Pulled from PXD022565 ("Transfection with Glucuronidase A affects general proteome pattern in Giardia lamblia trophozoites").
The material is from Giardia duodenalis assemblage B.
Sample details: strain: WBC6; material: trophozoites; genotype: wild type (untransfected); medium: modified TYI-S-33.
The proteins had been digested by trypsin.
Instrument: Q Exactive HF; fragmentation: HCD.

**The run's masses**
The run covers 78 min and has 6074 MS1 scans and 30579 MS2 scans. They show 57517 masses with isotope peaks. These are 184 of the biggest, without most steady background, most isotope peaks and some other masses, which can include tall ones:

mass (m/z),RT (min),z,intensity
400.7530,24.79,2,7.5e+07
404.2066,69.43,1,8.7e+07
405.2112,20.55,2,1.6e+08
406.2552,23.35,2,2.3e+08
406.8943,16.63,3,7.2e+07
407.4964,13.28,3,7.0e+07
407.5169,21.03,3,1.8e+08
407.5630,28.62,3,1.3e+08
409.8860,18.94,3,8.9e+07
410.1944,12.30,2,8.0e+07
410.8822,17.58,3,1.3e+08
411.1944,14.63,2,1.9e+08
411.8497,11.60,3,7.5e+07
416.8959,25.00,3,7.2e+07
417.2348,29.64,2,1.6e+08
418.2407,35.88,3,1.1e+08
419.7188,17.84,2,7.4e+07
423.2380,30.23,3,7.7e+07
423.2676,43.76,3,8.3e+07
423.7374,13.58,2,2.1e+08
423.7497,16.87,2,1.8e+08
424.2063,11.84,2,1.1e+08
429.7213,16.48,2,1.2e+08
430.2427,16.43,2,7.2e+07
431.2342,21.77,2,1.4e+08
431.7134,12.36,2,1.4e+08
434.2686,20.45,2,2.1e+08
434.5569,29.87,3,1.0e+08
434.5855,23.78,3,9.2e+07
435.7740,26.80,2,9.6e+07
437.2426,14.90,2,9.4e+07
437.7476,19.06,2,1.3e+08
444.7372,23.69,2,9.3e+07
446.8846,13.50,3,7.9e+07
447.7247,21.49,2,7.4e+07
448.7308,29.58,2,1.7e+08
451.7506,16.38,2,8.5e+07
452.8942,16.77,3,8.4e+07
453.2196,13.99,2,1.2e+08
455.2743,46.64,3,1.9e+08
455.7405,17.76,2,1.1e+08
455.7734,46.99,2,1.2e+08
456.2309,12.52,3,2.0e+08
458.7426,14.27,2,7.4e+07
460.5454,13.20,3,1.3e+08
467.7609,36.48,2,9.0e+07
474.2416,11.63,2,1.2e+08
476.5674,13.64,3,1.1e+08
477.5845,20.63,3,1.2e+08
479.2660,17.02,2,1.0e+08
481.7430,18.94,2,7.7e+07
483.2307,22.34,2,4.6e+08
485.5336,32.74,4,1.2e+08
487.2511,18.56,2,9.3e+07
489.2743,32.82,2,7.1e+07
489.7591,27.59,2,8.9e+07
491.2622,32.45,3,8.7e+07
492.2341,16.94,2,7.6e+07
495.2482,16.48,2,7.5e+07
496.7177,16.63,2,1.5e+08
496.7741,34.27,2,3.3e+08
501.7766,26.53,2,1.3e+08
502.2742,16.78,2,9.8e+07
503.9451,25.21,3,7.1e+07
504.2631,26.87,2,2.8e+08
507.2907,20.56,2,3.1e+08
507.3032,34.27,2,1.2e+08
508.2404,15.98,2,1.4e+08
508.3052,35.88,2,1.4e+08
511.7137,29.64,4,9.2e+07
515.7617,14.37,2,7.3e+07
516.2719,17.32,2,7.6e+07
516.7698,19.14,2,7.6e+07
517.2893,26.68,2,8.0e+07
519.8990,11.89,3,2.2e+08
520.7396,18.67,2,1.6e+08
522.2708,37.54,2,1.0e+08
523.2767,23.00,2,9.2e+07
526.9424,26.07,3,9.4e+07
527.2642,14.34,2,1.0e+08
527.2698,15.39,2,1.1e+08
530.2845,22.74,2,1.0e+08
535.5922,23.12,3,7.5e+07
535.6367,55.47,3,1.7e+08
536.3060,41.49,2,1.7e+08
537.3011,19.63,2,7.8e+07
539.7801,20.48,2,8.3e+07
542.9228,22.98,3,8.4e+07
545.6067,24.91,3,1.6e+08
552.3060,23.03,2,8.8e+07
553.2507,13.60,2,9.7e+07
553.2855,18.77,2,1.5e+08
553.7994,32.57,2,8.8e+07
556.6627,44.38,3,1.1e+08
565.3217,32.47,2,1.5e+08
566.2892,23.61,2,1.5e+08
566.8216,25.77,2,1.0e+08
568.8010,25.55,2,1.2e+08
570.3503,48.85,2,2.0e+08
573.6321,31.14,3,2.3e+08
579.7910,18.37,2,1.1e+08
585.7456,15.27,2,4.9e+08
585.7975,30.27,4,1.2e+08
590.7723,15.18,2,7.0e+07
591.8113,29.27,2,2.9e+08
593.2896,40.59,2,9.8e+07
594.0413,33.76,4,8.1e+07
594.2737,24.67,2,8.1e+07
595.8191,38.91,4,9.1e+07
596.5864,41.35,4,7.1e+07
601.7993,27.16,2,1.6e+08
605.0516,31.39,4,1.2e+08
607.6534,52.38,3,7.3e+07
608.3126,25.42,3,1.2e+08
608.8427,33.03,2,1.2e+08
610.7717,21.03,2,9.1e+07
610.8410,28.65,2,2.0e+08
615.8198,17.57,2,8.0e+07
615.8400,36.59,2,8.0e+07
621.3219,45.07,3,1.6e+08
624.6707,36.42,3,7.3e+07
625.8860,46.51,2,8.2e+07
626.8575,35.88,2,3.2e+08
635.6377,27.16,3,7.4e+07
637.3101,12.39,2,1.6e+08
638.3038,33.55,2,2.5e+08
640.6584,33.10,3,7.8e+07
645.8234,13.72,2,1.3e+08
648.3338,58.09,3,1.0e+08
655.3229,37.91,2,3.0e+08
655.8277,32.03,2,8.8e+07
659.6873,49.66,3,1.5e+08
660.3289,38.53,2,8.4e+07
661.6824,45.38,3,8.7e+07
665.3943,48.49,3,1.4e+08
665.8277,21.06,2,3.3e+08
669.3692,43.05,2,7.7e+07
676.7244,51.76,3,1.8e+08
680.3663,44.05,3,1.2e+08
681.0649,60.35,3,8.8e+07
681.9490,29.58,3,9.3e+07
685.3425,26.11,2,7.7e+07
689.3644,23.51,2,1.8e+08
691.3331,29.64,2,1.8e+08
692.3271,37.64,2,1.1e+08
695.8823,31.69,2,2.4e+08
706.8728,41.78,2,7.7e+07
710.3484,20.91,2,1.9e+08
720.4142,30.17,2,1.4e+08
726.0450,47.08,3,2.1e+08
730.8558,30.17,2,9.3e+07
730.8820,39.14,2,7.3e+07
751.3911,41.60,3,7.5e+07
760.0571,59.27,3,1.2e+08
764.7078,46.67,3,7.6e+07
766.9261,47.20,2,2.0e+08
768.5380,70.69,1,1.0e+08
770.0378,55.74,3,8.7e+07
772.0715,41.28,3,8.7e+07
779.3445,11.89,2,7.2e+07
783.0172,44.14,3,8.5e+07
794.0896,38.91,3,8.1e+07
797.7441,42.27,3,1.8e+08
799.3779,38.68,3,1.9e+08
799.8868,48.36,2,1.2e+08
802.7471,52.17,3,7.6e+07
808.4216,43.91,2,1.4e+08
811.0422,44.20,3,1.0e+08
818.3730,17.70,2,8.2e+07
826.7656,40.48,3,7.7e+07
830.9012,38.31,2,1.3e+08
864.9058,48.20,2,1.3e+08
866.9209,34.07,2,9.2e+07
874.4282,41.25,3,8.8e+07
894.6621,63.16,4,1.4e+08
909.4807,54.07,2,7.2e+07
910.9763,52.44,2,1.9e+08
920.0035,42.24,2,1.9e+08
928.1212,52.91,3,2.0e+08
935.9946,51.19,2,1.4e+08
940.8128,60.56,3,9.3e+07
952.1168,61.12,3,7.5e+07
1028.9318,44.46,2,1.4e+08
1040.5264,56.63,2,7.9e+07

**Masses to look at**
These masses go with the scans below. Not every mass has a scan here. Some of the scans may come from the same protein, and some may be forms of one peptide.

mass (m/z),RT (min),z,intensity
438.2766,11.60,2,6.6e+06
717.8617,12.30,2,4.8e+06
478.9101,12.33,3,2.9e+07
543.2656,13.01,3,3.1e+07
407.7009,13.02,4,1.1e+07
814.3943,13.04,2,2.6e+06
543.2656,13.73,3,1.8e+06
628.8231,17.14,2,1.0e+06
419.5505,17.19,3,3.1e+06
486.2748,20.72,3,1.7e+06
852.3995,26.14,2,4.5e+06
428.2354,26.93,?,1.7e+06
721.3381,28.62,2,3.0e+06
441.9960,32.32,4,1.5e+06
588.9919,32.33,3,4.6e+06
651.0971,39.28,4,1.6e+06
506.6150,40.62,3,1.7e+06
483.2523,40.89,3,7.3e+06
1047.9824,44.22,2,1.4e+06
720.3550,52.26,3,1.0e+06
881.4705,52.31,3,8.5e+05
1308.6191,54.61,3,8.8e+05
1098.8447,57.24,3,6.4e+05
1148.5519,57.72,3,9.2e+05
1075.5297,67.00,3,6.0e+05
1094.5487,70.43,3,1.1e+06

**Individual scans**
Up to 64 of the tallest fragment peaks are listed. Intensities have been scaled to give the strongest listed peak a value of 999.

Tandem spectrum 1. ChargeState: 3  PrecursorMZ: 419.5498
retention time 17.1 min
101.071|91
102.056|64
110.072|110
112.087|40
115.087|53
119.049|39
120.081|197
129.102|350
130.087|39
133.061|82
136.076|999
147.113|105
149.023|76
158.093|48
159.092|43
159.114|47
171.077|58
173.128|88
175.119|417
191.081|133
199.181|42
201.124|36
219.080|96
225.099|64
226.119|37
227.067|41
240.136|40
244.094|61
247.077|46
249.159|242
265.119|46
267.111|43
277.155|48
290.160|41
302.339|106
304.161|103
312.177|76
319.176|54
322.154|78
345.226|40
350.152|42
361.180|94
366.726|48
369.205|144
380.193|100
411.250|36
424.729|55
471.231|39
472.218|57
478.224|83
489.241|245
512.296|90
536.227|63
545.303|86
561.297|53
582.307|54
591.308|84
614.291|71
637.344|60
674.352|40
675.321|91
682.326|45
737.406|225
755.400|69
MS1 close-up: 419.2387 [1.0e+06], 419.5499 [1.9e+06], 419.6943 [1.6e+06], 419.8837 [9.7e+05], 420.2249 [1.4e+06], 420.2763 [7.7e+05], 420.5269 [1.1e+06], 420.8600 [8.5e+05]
First choice: YLDQPQTVHR (secure, 99%)
What each peak is: 101.07 = immonium Q; 110.07 = immonium H; 112.09 = immonium R-NH3; 136.08 = immonium Y; 158.09 = y1-NH3; 175.12 = y1; 249.16 = a2; 277.16 = b2; 312.18 = y2; 369.21 = y6++; 411.25 = y3; 424.73 = y7-NH3++; 512.30 = y4; 737.41 = y6

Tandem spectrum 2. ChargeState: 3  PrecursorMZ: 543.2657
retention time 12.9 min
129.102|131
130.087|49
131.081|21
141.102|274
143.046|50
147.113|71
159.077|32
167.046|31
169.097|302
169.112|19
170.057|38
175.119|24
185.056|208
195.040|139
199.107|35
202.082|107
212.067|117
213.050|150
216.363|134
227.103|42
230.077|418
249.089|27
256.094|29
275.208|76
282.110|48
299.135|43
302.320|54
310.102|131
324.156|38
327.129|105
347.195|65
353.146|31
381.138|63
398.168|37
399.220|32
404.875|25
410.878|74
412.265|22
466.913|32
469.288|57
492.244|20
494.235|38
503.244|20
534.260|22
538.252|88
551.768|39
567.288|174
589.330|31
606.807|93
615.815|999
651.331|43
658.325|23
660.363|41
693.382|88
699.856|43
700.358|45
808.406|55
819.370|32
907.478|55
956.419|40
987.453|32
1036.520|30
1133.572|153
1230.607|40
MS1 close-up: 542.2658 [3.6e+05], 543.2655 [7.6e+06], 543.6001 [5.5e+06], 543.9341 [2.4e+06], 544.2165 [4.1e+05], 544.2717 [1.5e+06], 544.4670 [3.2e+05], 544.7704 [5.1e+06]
First choice: DNPAPPEVDSHGHKK (secure, 99%)
What each peak is: 129.10 = y1-H2O; 130.09 = y1-NH3; 141.10 = internal PA-CO; 147.11 = y1; 169.10 = internal PA; 199.11 = internal PE-CO; 202.08 = a2; 212.07 = b2-H2O; 213.05 = b2-NH3; 227.10 = internal PE; 230.08 = b2; 275.21 = y2; 299.14 = a3; 310.10 = b3-NH3; 324.16 = internal PPE; 327.13 = b3; 347.20 = y6++; 381.14 = b4-NH3; 398.17 = b4; 412.27 = y3; 466.91 = y13+++; 469.29 = y4; 492.24 = internal PAPPE; 538.25 = internal PPEVD; 567.29 = y10++; 606.81 = y11-H2O++; 615.82 = y11++; 651.33 = y12++; 693.38 = y6; 699.86 = y13++; 700.36 = y13++ M+1; 808.41 = y7; 907.48 = y8; 1036.52 = y9; 1133.57 = y10; 1230.61 = y11

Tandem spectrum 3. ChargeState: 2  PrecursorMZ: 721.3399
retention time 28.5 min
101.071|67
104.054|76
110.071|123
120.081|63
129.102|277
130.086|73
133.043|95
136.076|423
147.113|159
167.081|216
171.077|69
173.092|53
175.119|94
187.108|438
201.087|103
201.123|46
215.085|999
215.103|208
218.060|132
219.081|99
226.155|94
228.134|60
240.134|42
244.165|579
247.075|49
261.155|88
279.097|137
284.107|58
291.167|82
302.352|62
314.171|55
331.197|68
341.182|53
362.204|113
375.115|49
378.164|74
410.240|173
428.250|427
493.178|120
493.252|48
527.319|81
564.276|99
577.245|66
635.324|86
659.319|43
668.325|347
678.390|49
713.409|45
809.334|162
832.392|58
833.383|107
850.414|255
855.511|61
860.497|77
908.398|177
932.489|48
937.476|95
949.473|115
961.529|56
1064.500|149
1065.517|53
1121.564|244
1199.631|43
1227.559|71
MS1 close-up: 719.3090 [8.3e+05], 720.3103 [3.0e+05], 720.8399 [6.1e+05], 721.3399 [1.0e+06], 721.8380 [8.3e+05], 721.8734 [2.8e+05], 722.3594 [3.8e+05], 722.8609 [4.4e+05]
First choice: DVYDVQSAAMAGSK (probable, 90%)
What each peak is: 101.07 = immonium Q; 104.05 = immonium M; 129.10 = y1-H2O; 130.09 = y1-NH3; 136.08 = immonium Y; 147.11 = y1; 187.11 = a2; 215.10 = b2; 291.17 = y3; 362.20 = y4; 378.16 = b3; 493.25 = y5; 564.28 = y6; 635.32 = y7; 832.39 = y9-H2O; 833.38 = y9-NH3; 850.41 = y9; 949.47 = y10; 1064.50 = y11; 1227.56 = y12

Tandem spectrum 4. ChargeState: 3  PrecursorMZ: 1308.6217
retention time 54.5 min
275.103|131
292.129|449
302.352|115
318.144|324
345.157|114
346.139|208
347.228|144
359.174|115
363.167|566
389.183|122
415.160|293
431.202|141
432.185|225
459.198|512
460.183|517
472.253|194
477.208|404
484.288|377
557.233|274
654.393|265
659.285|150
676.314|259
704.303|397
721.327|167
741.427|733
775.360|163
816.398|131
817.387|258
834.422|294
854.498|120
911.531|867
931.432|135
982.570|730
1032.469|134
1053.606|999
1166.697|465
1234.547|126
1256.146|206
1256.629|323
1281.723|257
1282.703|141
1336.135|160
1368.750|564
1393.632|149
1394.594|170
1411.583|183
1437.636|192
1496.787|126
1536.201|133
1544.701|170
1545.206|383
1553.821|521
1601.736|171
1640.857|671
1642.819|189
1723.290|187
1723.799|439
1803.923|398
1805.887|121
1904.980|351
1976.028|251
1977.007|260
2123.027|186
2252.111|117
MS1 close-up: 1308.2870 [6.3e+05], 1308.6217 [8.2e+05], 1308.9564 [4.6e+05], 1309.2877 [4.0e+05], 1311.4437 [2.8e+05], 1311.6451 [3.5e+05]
First choice: no confident match

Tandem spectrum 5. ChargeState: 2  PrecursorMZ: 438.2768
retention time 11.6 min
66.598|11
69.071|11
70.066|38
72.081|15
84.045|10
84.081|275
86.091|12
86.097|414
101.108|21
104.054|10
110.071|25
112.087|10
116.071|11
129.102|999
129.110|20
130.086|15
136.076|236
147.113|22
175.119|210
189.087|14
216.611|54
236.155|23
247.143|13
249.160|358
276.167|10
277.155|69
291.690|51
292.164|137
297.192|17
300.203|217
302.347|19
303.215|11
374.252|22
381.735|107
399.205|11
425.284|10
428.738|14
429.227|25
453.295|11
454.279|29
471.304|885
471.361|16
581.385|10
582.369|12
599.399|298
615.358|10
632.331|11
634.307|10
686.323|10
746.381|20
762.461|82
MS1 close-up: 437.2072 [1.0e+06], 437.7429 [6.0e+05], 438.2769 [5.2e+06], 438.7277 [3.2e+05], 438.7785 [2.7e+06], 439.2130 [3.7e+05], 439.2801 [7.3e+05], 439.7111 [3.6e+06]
First choice: IYKPAKR (secure, 99%)
What each peak is: 70.07 = immonium P; 84.08 = immonium K-NH3; 86.10 = immonium L/I; 101.11 = immonium K; 112.09 = immonium R-NH3; 136.08 = immonium Y; 175.12 = y1; 236.16 = y4++; 249.16 = a2; 277.16 = b2; 291.69 = y5-NH3++; 292.16 = internal YK; 297.19 = internal KPA; 300.20 = y5++; 303.22 = y2; 374.25 = y3; 381.74 = y6++; 425.28 = internal KPAK; 453.30 = y4-H2O; 454.28 = y4-NH3; 471.30 = y4; 582.37 = y5-NH3; 599.40 = y5; 762.46 = y6

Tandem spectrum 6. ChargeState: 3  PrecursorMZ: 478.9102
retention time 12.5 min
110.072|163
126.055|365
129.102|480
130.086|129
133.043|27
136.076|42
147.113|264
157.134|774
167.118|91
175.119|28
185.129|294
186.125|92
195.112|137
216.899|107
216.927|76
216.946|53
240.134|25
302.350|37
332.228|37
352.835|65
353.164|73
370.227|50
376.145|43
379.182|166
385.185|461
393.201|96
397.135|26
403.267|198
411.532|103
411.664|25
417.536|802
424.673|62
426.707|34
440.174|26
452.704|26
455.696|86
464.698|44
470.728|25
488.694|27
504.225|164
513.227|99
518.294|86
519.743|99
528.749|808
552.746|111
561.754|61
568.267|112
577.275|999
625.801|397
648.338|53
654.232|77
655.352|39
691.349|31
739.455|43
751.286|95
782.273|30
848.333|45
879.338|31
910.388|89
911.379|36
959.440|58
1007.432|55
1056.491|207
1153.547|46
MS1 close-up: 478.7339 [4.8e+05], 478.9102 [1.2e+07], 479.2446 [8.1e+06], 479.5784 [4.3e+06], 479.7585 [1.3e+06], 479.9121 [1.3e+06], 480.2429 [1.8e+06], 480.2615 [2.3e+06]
First choice: ALPPPGSC(+57.02)HDAGKK (secure, 99%)
What each peak is: 110.07 = immonium H; 129.10 = y1-H2O; 130.09 = y1-NH3; 133.04 = immonium C(cam); 147.11 = y1; 157.13 = a2; 167.12 = b2-H2O; 185.13 = b2; 186.13 = internal GK; 195.11 = internal PP; 332.23 = y3; 385.19 = y11+++; 403.27 = y4; 417.54 = y12+++; 518.29 = y5; 519.74 = y10-H2O++; 528.75 = y10++; 568.27 = y11-H2O++; 577.28 = y11++; 625.80 = y12++; 654.23 = internal PGSC(+57.02)HD; 655.35 = y6; 959.44 = y9; 1056.49 = y10; 1153.55 = y11

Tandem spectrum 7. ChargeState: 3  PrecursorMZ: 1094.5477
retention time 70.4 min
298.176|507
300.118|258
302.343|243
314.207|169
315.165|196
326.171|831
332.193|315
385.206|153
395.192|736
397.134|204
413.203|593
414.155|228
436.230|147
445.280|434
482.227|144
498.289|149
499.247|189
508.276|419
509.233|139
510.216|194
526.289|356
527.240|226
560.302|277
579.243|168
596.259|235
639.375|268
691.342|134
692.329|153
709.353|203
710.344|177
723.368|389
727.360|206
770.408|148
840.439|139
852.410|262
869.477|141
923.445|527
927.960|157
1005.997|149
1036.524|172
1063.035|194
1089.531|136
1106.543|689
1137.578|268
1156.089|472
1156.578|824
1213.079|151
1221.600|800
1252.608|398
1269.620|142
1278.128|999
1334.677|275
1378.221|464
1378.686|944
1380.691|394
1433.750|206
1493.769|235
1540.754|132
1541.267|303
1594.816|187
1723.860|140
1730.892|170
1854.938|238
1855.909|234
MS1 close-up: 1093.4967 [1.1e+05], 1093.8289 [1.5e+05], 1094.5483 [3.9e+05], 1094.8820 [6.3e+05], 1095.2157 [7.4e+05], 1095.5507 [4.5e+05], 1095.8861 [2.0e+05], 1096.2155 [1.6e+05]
First choice: NSPDISIIMVSNGVMETIKDTIAEYDLQGK (secure, 99%)
What each peak is: 300.12 = internal SPD; 314.21 = internal ISI; 315.17 = y3-NH3; 326.17 = internal PDI; 332.19 = y3; 397.13 = b4-NH3; 413.20 = internal SPDI; 414.16 = b4; 445.28 = y4; 499.25 = a5; 509.23 = b5-H2O; 510.22 = b5-NH3; 526.29 = internal PDISI; 527.24 = b5; 560.30 = y5; 596.26 = b6-H2O; 709.35 = b7-H2O; 710.34 = b7-NH3; 723.37 = y6; 727.36 = b7; 840.44 = b8; 852.41 = y7; 923.45 = y8; 927.96 = y16++; 1006.00 = y18++; 1036.52 = y9; 1063.04 = y19++; 1106.54 = y20++; 1137.58 = y10; 1156.09 = y21++; 1213.08 = y22-NH3++; 1221.60 = y22++; 1252.61 = y11; 1269.62 = y23-NH3++; 1278.13 = y23++; 1334.68 = y24++; 1378.22 = y25++; 1380.69 = y12; 1493.77 = y13; 1540.75 = y28++; 1541.27 = y28++ M+1; 1594.82 = y14; 1723.86 = y15; 1854.94 = y16

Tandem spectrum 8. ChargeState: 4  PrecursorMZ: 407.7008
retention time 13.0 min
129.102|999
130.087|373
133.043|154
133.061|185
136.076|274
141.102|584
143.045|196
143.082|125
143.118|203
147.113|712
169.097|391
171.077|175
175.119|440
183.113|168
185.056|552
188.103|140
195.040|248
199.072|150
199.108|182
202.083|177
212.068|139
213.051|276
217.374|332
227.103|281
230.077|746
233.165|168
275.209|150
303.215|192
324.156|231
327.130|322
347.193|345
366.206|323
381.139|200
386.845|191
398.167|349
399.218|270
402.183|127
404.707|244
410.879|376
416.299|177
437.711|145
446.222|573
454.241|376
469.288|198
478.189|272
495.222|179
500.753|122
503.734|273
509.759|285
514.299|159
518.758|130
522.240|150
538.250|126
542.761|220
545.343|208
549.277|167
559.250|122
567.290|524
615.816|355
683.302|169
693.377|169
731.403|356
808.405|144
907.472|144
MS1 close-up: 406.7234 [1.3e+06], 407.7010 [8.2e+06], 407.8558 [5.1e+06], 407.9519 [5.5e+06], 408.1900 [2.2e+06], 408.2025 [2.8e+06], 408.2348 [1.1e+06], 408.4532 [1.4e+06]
Same neutral mass as scan 2, at another charge and at about the same time. Recurring here: scan 2's y2, y4, y6, y6++, y7, y8, y10++ and y11++.
First choice: DNPAPPEVDSHGHKK (secure, 99%)
What each peak is: 129.10 = y1-H2O; 130.09 = y1-NH3; 141.10 = internal PA-CO; 147.11 = y1; 169.10 = internal PA; 199.11 = internal PE-CO; 202.08 = a2; 212.07 = b2-H2O; 213.05 = b2-NH3; 227.10 = internal PE; 230.08 = b2; 275.21 = y2; 324.16 = internal PPE; 327.13 = b3; 347.19 = y6++; 381.14 = b4-NH3; 398.17 = b4; 404.71 = y7++; 410.88 = y11+++; 454.24 = y8++; 469.29 = y4; 478.19 = b5-NH3; 495.22 = b5; 509.76 = y9-H2O++; 518.76 = y9++; 538.25 = internal PPEVD; 567.29 = y10++; 615.82 = y11++; 693.38 = y6; 808.41 = y7; 907.47 = y8

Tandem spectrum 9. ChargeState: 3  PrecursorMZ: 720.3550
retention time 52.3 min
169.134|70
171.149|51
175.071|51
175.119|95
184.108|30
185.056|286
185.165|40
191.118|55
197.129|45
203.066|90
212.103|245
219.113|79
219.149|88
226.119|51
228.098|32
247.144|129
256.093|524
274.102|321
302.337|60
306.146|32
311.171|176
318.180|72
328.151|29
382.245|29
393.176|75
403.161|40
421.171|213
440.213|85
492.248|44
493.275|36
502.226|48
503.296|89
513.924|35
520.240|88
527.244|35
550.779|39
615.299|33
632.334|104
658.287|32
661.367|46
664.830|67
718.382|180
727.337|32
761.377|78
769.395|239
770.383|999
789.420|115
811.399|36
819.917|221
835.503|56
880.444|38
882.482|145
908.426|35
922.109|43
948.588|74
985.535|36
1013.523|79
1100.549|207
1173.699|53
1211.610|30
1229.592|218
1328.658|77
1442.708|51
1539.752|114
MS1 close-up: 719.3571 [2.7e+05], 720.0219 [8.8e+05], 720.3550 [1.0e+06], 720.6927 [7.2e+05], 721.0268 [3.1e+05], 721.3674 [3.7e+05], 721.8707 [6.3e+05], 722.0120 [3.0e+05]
First choice: DSAFVVPNVESMLHETNLR at M+1 (secure, 99%)
What each peak is: 169.13 = internal VP-CO; 175.07 = a2; 175.12 = y1; 184.11 = internal PN-CO; 185.06 = b2-H2O; 191.12 = internal AF-CO; 197.13 = internal VP; 203.07 = b2; 212.10 = internal PN; 219.11 = internal AF; 219.15 = internal FV-CO; 247.14 = internal FV; 256.09 = b3-H2O; 274.10 = b3; 306.15 = internal SAF; 311.17 = internal VPN; 318.18 = internal AFV; 393.18 = a4; 403.16 = b4-H2O; 421.17 = b4; 440.21 = internal PNVE; 492.25 = a5; 502.23 = b5-H2O; 503.30 = y4; 520.24 = b5; 527.24 = internal PNVES; 550.78 = y9++; 615.30 = y10++; 632.33 = y5; 658.29 = internal PNVESM; 664.83 = y11++; 761.38 = y13-H2O++; 769.40 = y6; 770.38 = y13++; 811.40 = y14-NH3++; 819.92 = y14++; 882.48 = y7; 1013.52 = y8; 1100.55 = y9; 1229.59 = y10; 1328.66 = y11; 1442.71 = y12; 1539.75 = y13

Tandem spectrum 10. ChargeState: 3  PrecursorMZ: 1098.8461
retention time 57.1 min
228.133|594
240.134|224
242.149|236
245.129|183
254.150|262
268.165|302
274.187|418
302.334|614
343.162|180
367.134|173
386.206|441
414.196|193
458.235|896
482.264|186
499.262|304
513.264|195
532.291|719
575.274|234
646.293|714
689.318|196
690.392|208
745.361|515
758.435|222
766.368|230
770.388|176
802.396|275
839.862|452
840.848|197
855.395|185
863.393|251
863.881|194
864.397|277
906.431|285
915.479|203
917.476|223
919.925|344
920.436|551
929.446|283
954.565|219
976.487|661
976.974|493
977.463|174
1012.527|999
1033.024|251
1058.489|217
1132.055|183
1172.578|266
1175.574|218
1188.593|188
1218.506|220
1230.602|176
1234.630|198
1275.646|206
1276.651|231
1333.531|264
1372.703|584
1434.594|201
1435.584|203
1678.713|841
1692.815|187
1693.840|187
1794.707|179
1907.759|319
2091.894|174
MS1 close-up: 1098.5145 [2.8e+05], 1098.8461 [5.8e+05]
First choice: no peptide assigned

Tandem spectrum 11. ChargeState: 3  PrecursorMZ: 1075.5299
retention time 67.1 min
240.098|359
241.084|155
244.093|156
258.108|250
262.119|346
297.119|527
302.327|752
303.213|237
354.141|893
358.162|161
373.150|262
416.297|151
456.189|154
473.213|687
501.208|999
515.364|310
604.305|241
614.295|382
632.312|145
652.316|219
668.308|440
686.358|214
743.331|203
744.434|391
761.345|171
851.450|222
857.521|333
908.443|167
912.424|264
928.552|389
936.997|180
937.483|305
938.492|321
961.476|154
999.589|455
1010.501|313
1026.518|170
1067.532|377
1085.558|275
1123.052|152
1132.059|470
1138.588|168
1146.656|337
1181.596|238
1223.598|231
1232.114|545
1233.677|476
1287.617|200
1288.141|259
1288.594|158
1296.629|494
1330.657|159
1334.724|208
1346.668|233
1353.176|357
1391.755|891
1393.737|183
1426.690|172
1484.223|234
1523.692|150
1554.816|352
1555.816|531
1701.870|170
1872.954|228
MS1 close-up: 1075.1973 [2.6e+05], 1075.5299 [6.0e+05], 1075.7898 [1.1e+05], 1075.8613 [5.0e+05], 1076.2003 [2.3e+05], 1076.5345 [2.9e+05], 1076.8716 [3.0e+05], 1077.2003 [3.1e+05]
First choice: EQGGFLETVENFGNFYGTSFAAINDVLKR at M+1 (secure, 99%)
What each peak is: 240.10 = b2-H2O; 241.08 = b2-NH3; 244.09 = internal EN; 258.11 = b2; 262.12 = internal NF; 297.12 = b3-H2O; 303.21 = y2; 354.14 = b4-H2O; 416.30 = y3; 501.21 = b5-H2O; 515.36 = y4; 604.31 = a6; 614.30 = b6-H2O; 632.31 = b6; 743.33 = b7-H2O; 744.43 = y6; 761.35 = b7; 851.45 = y15++; 857.52 = y7; 928.55 = y8; 937.00 = y17++; 999.59 = y9; 1010.50 = y18++; 1067.53 = y19++; 1123.05 = y20-H2O++; 1132.06 = y20++; 1146.66 = y10; 1181.60 = y21++; 1223.60 = y22-NH3++; 1232.11 = y22++; 1233.68 = y11; 1287.62 = y23-H2O++; 1288.14 = y23-NH3++; 1296.63 = y23++; 1334.72 = y12; 1353.18 = y24++; 1391.76 = y13; 1426.69 = y25++; 1554.82 = y14; 1555.82 = y14 M+1; 1701.87 = y15; 1872.95 = y17

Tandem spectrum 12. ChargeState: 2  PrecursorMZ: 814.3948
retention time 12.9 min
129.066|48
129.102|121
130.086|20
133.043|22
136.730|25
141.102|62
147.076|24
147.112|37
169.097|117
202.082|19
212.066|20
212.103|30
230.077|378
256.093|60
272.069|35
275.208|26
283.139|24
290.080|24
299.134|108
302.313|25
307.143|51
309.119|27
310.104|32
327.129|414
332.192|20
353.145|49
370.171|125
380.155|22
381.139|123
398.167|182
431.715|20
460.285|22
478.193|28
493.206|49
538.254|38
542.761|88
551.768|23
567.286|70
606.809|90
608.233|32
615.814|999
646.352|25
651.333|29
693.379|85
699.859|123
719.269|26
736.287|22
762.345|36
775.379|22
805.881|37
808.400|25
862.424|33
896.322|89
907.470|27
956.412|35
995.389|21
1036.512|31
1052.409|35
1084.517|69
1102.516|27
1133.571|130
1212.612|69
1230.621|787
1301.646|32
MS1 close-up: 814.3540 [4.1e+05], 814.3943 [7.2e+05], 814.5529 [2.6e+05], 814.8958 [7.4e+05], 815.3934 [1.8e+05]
The same neutral mass as scan 2, at another charge and at about the same time. Shared peaks include scan 2's y8, y9, y10, y10++, y11, y11++, y12++ and y13++.
First choice: DNPAPPEVDSHGHKK (secure, 99%)
What each peak is: 129.10 = y1-H2O; 130.09 = y1-NH3; 141.10 = internal PA-CO; 147.11 = y1; 169.10 = internal PA; 202.08 = a2; 212.07 = b2-H2O; 212.10 = internal NP; 230.08 = b2; 275.21 = y2; 283.14 = internal NPA; 299.13 = a3; 309.12 = b3-H2O; 310.10 = b3-NH3; 327.13 = b3; 370.17 = a4; 380.16 = b4-H2O; 381.14 = b4-NH3; 398.17 = b4; 478.19 = b5-NH3; 538.25 = internal PPEVD; 567.29 = y10++; 606.81 = y11-H2O++; 615.81 = y11++; 651.33 = y12++; 693.38 = y6; 699.86 = y13++; 805.88 = precursor-NH3++; 808.40 = y7; 907.47 = y8; 1036.51 = y9; 1133.57 = y10; 1212.61 = y11-H2O; 1230.62 = y11; 1301.65 = y12
Likely co-fragmented peptide: EC(+57.02)NGNGVC(+57.02)QDGEC(+57.02)K (2+), giving 290.08 = b2; 307.14 = y2; 493.21 = y4; 608.23 = y5; 736.29 = y6; 896.32 = y7; 995.39 = y8; 1052.41 = y9

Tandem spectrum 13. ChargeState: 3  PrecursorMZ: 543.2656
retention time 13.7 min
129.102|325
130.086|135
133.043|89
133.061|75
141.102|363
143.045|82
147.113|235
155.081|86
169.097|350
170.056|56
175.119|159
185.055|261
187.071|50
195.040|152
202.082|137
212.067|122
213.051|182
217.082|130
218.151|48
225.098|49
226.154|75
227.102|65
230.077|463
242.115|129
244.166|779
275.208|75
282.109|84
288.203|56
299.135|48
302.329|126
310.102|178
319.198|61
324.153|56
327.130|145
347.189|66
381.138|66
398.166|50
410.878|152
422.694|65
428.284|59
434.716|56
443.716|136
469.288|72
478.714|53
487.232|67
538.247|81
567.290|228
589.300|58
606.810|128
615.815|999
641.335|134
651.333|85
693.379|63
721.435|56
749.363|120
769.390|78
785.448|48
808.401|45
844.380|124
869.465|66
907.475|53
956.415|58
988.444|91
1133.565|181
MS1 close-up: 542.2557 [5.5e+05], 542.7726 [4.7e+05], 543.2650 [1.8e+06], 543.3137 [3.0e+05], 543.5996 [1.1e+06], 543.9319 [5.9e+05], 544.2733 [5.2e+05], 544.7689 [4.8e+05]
The same neutral mass as scan 12, in a different charge state. Recurring here: scan 12's y2, y6, y7, y8, y10, y10++, y11++ and y12++.
First choice: DNPAPPEVDSHGHKK (secure, 99%)
What each peak is: 129.10 = y1-H2O; 130.09 = y1-NH3; 141.10 = internal PA-CO; 147.11 = y1; 169.10 = internal PA; 202.08 = a2; 212.07 = b2-H2O; 213.05 = b2-NH3; 225.10 = internal SH; 227.10 = internal PE; 230.08 = b2; 275.21 = y2; 299.14 = a3; 310.10 = b3-NH3; 324.15 = internal PPE; 327.13 = b3; 347.19 = y6++; 381.14 = b4-NH3; 398.17 = b4; 469.29 = y4; 538.25 = internal PPEVD; 567.29 = y10++; 606.81 = y11-H2O++; 615.82 = y11++; 651.33 = y12++; 693.38 = y6; 808.40 = y7; 907.48 = y8; 1133.57 = y10

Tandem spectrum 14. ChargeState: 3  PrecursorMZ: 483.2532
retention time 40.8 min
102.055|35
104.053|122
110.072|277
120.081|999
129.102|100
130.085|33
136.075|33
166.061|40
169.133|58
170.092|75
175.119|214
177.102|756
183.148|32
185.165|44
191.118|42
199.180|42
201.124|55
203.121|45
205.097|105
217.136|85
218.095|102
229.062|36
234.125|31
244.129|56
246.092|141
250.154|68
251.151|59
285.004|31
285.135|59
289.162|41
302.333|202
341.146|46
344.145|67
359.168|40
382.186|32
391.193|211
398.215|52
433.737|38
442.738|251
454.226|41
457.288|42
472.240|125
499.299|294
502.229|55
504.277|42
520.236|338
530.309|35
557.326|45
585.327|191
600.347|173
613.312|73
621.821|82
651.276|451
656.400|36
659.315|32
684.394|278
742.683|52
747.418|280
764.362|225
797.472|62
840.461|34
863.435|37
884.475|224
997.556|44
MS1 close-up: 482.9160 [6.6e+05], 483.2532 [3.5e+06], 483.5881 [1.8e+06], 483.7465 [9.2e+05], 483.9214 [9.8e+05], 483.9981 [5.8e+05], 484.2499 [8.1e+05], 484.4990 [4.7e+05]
First choice: KDDILVLMESER (secure, 99%)
What each peak is: 102.06 = immonium E; 104.05 = immonium M; 175.12 = y1; 244.13 = b2; 341.15 = b3-H2O; 344.15 = internal DDI; 391.19 = y3; 454.23 = b4-H2O; 457.29 = internal LVLM; 472.24 = b4; 502.23 = y4-H2O; 520.24 = y4; 557.33 = a5; 585.33 = b5; 651.28 = y5; 656.40 = a6; 684.39 = b6; 764.36 = y6; 797.47 = b7; 863.44 = y7

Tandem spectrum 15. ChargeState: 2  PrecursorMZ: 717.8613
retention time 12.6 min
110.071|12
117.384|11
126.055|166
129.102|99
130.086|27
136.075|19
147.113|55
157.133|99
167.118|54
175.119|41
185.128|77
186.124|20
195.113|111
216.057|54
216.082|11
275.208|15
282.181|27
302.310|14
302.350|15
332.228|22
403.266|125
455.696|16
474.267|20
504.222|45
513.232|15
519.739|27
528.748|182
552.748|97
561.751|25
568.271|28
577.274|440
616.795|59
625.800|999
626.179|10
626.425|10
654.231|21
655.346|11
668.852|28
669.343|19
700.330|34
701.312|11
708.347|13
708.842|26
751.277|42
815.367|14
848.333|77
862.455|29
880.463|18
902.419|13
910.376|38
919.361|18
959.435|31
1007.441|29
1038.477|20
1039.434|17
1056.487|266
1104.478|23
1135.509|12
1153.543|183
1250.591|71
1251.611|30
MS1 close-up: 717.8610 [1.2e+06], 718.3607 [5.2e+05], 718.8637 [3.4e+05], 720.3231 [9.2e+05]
The same neutral mass as scan 6, at another charge and at about the same time. Shared peaks include that scan's y4, y6, y9, y10, y10++, y11, y11++ and y12++.
First choice: ALPPPGSC(+57.02)HDAGKK (secure, 99%)
What each peak is: 110.07 = immonium H; 129.10 = y1-H2O; 130.09 = y1-NH3; 147.11 = y1; 157.13 = a2; 167.12 = b2-H2O; 185.13 = b2; 186.12 = internal GK; 195.11 = internal PP; 275.21 = y2; 282.18 = b3; 332.23 = y3; 403.27 = y4; 519.74 = y10-H2O++; 528.75 = y10++; 568.27 = y11-H2O++; 577.27 = y11++; 616.80 = y12-H2O++; 625.80 = y12++; 654.23 = internal PGSC(+57.02)HD; 655.35 = y6; 902.42 = y8; 959.44 = y9; 1038.48 = y10-H2O; 1056.49 = y10; 1153.54 = y11; 1250.59 = y12

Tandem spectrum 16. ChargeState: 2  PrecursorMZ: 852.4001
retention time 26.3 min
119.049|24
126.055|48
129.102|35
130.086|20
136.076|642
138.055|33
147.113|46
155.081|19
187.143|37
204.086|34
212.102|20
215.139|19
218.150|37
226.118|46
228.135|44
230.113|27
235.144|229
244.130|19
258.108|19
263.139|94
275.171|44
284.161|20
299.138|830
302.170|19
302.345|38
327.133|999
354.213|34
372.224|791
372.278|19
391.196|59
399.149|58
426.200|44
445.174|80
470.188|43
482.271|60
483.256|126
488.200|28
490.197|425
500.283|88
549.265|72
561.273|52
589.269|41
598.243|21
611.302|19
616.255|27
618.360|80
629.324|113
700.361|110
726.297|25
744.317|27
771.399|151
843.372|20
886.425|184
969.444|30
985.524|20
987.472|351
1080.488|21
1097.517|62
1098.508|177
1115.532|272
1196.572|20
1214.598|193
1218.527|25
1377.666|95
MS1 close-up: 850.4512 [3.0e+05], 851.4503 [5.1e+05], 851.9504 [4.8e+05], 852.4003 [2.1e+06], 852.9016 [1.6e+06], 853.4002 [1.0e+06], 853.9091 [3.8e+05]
First choice: YYYVQTDAAEQPGAK (secure, 99%)
What each peak is: 129.10 = y1-H2O; 130.09 = y1-NH3; 136.08 = immonium Y; 147.11 = y1; 155.08 = internal PG; 212.10 = internal QT-H2O; 218.15 = y2; 226.12 = internal QP; 228.14 = internal VQ; 230.11 = internal QT; 235.14 = internal YV-CO; 258.11 = internal EQ; 263.14 = internal YV; 275.17 = y3; 299.14 = a2; 327.13 = b2; 354.21 = y4-H2O; 372.22 = y4; 391.20 = internal YVQ; 426.20 = internal YYV; 483.26 = y5-NH3; 490.20 = b3; 500.28 = y5; 549.27 = y11-H2O++; 561.27 = a4; 589.27 = b4; 629.32 = y6; 700.36 = y7; 771.40 = y8; 886.43 = y9; 987.47 = y10; 1097.52 = y11-H2O; 1098.51 = y11-NH3; 1115.53 = y11; 1214.60 = y12; 1377.67 = y13

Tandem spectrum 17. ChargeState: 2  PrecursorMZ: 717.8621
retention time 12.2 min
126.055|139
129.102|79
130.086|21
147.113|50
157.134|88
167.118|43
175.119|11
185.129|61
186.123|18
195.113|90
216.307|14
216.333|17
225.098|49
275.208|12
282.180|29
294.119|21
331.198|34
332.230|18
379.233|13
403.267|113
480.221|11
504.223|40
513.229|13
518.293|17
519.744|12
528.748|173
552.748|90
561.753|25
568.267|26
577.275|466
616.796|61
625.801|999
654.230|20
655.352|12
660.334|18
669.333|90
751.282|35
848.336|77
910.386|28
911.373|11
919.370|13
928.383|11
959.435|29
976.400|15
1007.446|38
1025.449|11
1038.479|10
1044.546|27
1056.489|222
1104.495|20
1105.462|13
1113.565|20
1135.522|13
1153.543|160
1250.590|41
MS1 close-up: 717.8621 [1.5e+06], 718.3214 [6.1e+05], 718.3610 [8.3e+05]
The same neutral mass as scan 6, at another charge and at about the same time. Recurring here: scan 6's y5, y6, y9, y10, y10++, y11, y11++ and y12++.
First choice: ALPPPGSC(+57.02)HDAGKK (secure, 99%)
What each peak is: 129.10 = y1-H2O; 130.09 = y1-NH3; 147.11 = y1; 157.13 = a2; 167.12 = b2-H2O; 185.13 = b2; 186.12 = internal GK; 195.11 = internal PP; 275.21 = y2; 282.18 = b3; 332.23 = y3; 379.23 = b4; 403.27 = y4; 480.22 = y9++; 518.29 = y5; 519.74 = y10-H2O++; 528.75 = y10++; 568.27 = y11-H2O++; 577.28 = y11++; 616.80 = y12-H2O++; 625.80 = y12++; 654.23 = internal PGSC(+57.02)HD; 655.35 = y6; 959.44 = y9; 1038.48 = y10-H2O; 1056.49 = y10; 1135.52 = y11-H2O; 1153.54 = y11; 1250.59 = y12

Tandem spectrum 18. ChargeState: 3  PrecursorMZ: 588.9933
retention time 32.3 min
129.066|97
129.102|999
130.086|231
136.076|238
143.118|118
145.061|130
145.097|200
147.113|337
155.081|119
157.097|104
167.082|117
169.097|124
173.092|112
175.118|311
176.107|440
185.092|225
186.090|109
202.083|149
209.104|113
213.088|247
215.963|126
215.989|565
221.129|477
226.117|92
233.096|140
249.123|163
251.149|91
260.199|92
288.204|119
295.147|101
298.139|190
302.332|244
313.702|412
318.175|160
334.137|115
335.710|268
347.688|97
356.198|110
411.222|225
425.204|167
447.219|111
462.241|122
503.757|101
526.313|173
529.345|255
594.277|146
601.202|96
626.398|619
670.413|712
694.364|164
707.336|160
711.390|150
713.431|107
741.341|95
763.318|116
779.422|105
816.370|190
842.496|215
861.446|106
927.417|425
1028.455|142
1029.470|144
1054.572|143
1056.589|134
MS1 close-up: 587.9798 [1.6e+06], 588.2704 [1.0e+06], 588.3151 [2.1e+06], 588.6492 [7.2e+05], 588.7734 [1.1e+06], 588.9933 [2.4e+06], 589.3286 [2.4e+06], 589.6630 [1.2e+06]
First choice: KFLHANPDTAPAELLK (probable, 90%)
What each peak is: 129.10 = y1-H2O; 130.09 = y1-NH3; 147.11 = y1; 260.20 = y2; 298.14 = internal PAE; 335.71 = y6++; 347.69 = b6-NH3++; 356.20 = b6++; 411.22 = internal PAEL; 462.24 = b8++; 503.76 = b9-H2O++; 526.31 = b4; 670.41 = y6; 694.36 = b6-NH3; 711.39 = b6; 842.50 = y8; 1054.57 = y10
Likely co-fragmented peptide: SGGPSAHLPSGTSPGAILR (3+), giving 145.06 = b2; 175.12 = y1; 202.08 = b3; 288.20 = y2; 529.35 = y5; 626.40 = y6; 713.43 = y7

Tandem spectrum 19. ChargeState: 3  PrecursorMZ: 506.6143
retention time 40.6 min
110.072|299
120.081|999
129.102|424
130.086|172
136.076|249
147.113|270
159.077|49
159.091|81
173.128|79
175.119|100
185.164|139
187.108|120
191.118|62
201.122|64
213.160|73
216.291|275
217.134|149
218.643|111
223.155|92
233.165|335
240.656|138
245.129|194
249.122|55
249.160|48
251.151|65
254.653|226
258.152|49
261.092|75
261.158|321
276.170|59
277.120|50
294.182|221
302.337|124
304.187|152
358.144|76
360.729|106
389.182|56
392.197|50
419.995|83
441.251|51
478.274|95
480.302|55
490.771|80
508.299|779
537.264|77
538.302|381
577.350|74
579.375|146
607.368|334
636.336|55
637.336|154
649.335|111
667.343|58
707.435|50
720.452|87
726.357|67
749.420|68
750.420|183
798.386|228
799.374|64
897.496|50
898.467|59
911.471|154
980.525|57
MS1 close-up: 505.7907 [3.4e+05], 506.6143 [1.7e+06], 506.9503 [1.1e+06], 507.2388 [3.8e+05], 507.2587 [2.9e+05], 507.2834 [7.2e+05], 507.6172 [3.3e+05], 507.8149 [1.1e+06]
First choice: TRLHVIMEPFFK (secure, 99%)
What each peak is: 110.07 = immonium H; 120.08 = immonium F; 129.10 = y1-H2O; 130.09 = y1-NH3; 147.11 = y1; 185.16 = internal VI-CO; 213.16 = internal VI; 223.16 = internal LH-CO; 245.13 = internal IM; 251.15 = internal LH; 254.65 = b4++; 258.15 = b2; 261.09 = internal ME; 276.17 = y2-H2O; 294.18 = y2; 304.19 = b5++; 358.14 = internal MEP; 360.73 = b6++; 392.20 = internal PFF; 441.25 = y3; 480.30 = a4; 490.77 = b8++; 508.30 = b4; 538.30 = y4; 579.38 = a5; 607.37 = b5; 649.34 = y5-H2O; 667.34 = y5; 720.45 = b6; 798.39 = y6; 911.47 = y7; 980.53 = b8

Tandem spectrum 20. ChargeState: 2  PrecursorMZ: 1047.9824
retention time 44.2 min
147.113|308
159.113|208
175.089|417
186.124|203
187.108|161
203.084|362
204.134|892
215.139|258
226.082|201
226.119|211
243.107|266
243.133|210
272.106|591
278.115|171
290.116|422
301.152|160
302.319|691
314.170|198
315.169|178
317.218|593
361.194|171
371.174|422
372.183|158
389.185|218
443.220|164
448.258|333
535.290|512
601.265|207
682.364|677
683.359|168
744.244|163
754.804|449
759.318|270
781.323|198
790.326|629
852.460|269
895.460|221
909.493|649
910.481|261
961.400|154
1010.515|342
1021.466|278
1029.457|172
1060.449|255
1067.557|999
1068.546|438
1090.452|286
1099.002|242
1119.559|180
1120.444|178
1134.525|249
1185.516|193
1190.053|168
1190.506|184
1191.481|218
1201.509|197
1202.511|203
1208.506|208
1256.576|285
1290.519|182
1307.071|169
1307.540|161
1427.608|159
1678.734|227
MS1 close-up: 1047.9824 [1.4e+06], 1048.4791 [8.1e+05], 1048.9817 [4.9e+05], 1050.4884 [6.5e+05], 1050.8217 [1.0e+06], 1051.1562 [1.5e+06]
First choice: unknown

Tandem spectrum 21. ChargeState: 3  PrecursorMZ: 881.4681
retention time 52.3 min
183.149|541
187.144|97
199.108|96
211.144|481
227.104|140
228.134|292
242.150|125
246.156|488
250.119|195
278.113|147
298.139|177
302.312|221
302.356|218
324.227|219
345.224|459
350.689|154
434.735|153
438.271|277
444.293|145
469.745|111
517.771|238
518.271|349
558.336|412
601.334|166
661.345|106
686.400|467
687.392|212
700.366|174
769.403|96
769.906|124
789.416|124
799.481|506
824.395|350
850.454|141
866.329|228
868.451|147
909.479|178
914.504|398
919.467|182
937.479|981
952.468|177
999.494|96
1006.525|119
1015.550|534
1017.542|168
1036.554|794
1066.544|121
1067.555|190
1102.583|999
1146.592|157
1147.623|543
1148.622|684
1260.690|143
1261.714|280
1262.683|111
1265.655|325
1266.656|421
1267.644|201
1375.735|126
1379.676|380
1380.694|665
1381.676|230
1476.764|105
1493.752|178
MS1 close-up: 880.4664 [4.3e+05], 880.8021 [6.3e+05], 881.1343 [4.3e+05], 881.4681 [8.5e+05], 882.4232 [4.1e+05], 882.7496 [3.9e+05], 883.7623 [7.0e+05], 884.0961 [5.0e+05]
First choice: KIC(+57.02)TGTYLPIINYSTDLQNVVAR at M+3 (favoured, 65%); or KIC(+57.02)TGTYLPIIN(+0.98)YSTDLQNVVAR at M+2 (outside chance, 35%)
What each peak is (best match): 183.15 = internal LP-CO; 211.14 = internal LP; 228.13 = internal IN; 242.15 = internal LQ; 246.16 = y2; 250.12 = internal NY-CO; 278.11 = internal NY; 324.23 = internal LPI; 345.22 = y3; 438.27 = internal PIIN; 444.29 = y4; 517.77 = b9++; 518.27 = b9++ M+1; 558.34 = y5; 601.33 = internal PIINY; 686.40 = y6; 769.40 = b13++; 769.91 = b13++ M+1; 799.48 = y7; 824.40 = b7; 909.48 = a8; 914.50 = y8; 919.47 = b8-H2O; 937.48 = b8; 1015.55 = y9; 1102.58 = y10; 1147.62 = b10; 1148.62 = b10 M+1; 1260.69 = b11; 1265.66 = y11; 1266.66 = y11 M+1; 1379.68 = y12

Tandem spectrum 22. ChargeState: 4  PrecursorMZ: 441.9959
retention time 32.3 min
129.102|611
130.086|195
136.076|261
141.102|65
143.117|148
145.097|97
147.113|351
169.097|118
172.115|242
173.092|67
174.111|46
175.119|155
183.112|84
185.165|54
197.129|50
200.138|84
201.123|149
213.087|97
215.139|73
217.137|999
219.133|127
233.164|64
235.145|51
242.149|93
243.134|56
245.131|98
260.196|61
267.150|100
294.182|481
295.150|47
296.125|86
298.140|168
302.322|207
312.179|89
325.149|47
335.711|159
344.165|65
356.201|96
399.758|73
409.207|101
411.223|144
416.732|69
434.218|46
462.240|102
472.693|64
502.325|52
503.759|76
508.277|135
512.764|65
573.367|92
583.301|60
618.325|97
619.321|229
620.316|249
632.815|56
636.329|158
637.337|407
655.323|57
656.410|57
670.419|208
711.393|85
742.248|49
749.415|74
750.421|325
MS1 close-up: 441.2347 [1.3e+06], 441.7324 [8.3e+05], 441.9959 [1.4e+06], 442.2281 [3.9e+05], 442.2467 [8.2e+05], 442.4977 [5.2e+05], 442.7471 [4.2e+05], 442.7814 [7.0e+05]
The same neutral mass as scan 18, at another charge and at about the same time. Recurring here: that scan's b6, b6++, b8++, y1, y2, y6 and y6++.
First choice: KFLHANPDTAPAELLK (secure, 99%)
What each peak is: 129.10 = y1-H2O; 130.09 = y1-NH3; 147.11 = y1; 260.20 = y2; 335.71 = y6++; 356.20 = b6++; 462.24 = b8++; 502.33 = y4; 503.76 = b9-H2O++; 512.76 = b9++; 573.37 = y5; 670.42 = y6; 711.39 = b6

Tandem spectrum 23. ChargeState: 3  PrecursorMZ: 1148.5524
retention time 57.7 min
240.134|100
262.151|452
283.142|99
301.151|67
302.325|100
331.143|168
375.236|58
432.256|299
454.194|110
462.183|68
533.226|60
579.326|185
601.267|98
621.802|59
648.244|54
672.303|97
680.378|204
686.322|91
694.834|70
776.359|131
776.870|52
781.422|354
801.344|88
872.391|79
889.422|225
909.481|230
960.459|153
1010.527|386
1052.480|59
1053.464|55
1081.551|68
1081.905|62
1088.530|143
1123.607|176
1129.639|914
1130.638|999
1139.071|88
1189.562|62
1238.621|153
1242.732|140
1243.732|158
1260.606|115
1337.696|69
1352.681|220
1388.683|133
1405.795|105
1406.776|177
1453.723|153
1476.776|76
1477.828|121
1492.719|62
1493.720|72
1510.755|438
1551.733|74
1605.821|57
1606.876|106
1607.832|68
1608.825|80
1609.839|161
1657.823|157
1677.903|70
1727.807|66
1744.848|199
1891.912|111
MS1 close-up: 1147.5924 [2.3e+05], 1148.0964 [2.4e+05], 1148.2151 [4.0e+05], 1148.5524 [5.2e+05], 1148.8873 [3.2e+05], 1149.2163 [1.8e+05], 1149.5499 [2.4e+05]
First choice: AC(+57.02)VMADKIAQTAQYFSFGTNDLTQTTFGISR at M+1 (secure, 99%)
What each peak is: 262.15 = y2; 283.14 = internal AQT-H2O; 301.15 = internal AQT; 331.14 = b3; 375.24 = y3; 432.26 = y4; 462.18 = b4; 533.23 = b5; 579.33 = y5; 621.80 = b12-H2O++; 648.24 = b6; 680.38 = y6; 686.32 = b13-NH3++; 694.83 = b13++; 776.36 = b14++; 781.42 = y7; 872.39 = b8-NH3; 889.42 = b8; 909.48 = y8; 960.46 = b9; 1010.53 = y9; 1088.53 = b10; 1123.61 = y10; 1189.56 = b11; 1238.62 = y11; 1260.61 = b12; 1352.68 = y12; 1388.68 = b13; 1453.72 = y13; 1492.72 = y14-H2O; 1493.72 = y14-NH3; 1510.76 = y14; 1551.73 = b14; 1657.82 = y15; 1727.81 = y16-NH3; 1744.85 = y16; 1891.91 = y17

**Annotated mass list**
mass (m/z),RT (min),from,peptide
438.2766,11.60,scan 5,IYKPAKR
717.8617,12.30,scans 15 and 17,ALPPPGSC(+57.02)HDAGKK
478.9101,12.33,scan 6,ALPPPGSC(+57.02)HDAGKK
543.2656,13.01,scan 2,DNPAPPEVDSHGHKK
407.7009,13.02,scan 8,DNPAPPEVDSHGHKK
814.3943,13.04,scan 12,DNPAPPEVDSHGHKK
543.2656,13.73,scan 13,DNPAPPEVDSHGHKK
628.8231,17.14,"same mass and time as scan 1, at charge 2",YLDQPQTVHR
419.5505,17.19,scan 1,YLDQPQTVHR
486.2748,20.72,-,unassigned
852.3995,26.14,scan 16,YYYVQTDAAEQPGAK
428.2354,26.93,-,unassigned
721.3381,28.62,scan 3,DVYDVQSAAMAGSK
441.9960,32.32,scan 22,KFLHANPDTAPAELLK
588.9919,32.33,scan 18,KFLHANPDTAPAELLK
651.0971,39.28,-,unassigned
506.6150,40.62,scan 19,TRLHVIMEPFFK
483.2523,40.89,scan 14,KDDILVLMESER
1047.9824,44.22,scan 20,unassigned
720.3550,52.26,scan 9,DSAFVVPNVESMLHETNLR at M+1
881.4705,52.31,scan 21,KIC(+57.02)TGTYLPIINYSTDLQNVVAR at M+3 (uncertain)
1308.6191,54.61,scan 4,unassigned
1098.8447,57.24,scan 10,unassigned
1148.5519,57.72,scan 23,AC(+57.02)VMADKIAQTAQYFSFGTNDLTQTTFGISR at M+1
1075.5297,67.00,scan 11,EQGGFLETVENFGNFYGTSFAAINDVLKR at M+1
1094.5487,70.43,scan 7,NSPDISIIMVSNGVMETIKDTIAEYDLQGK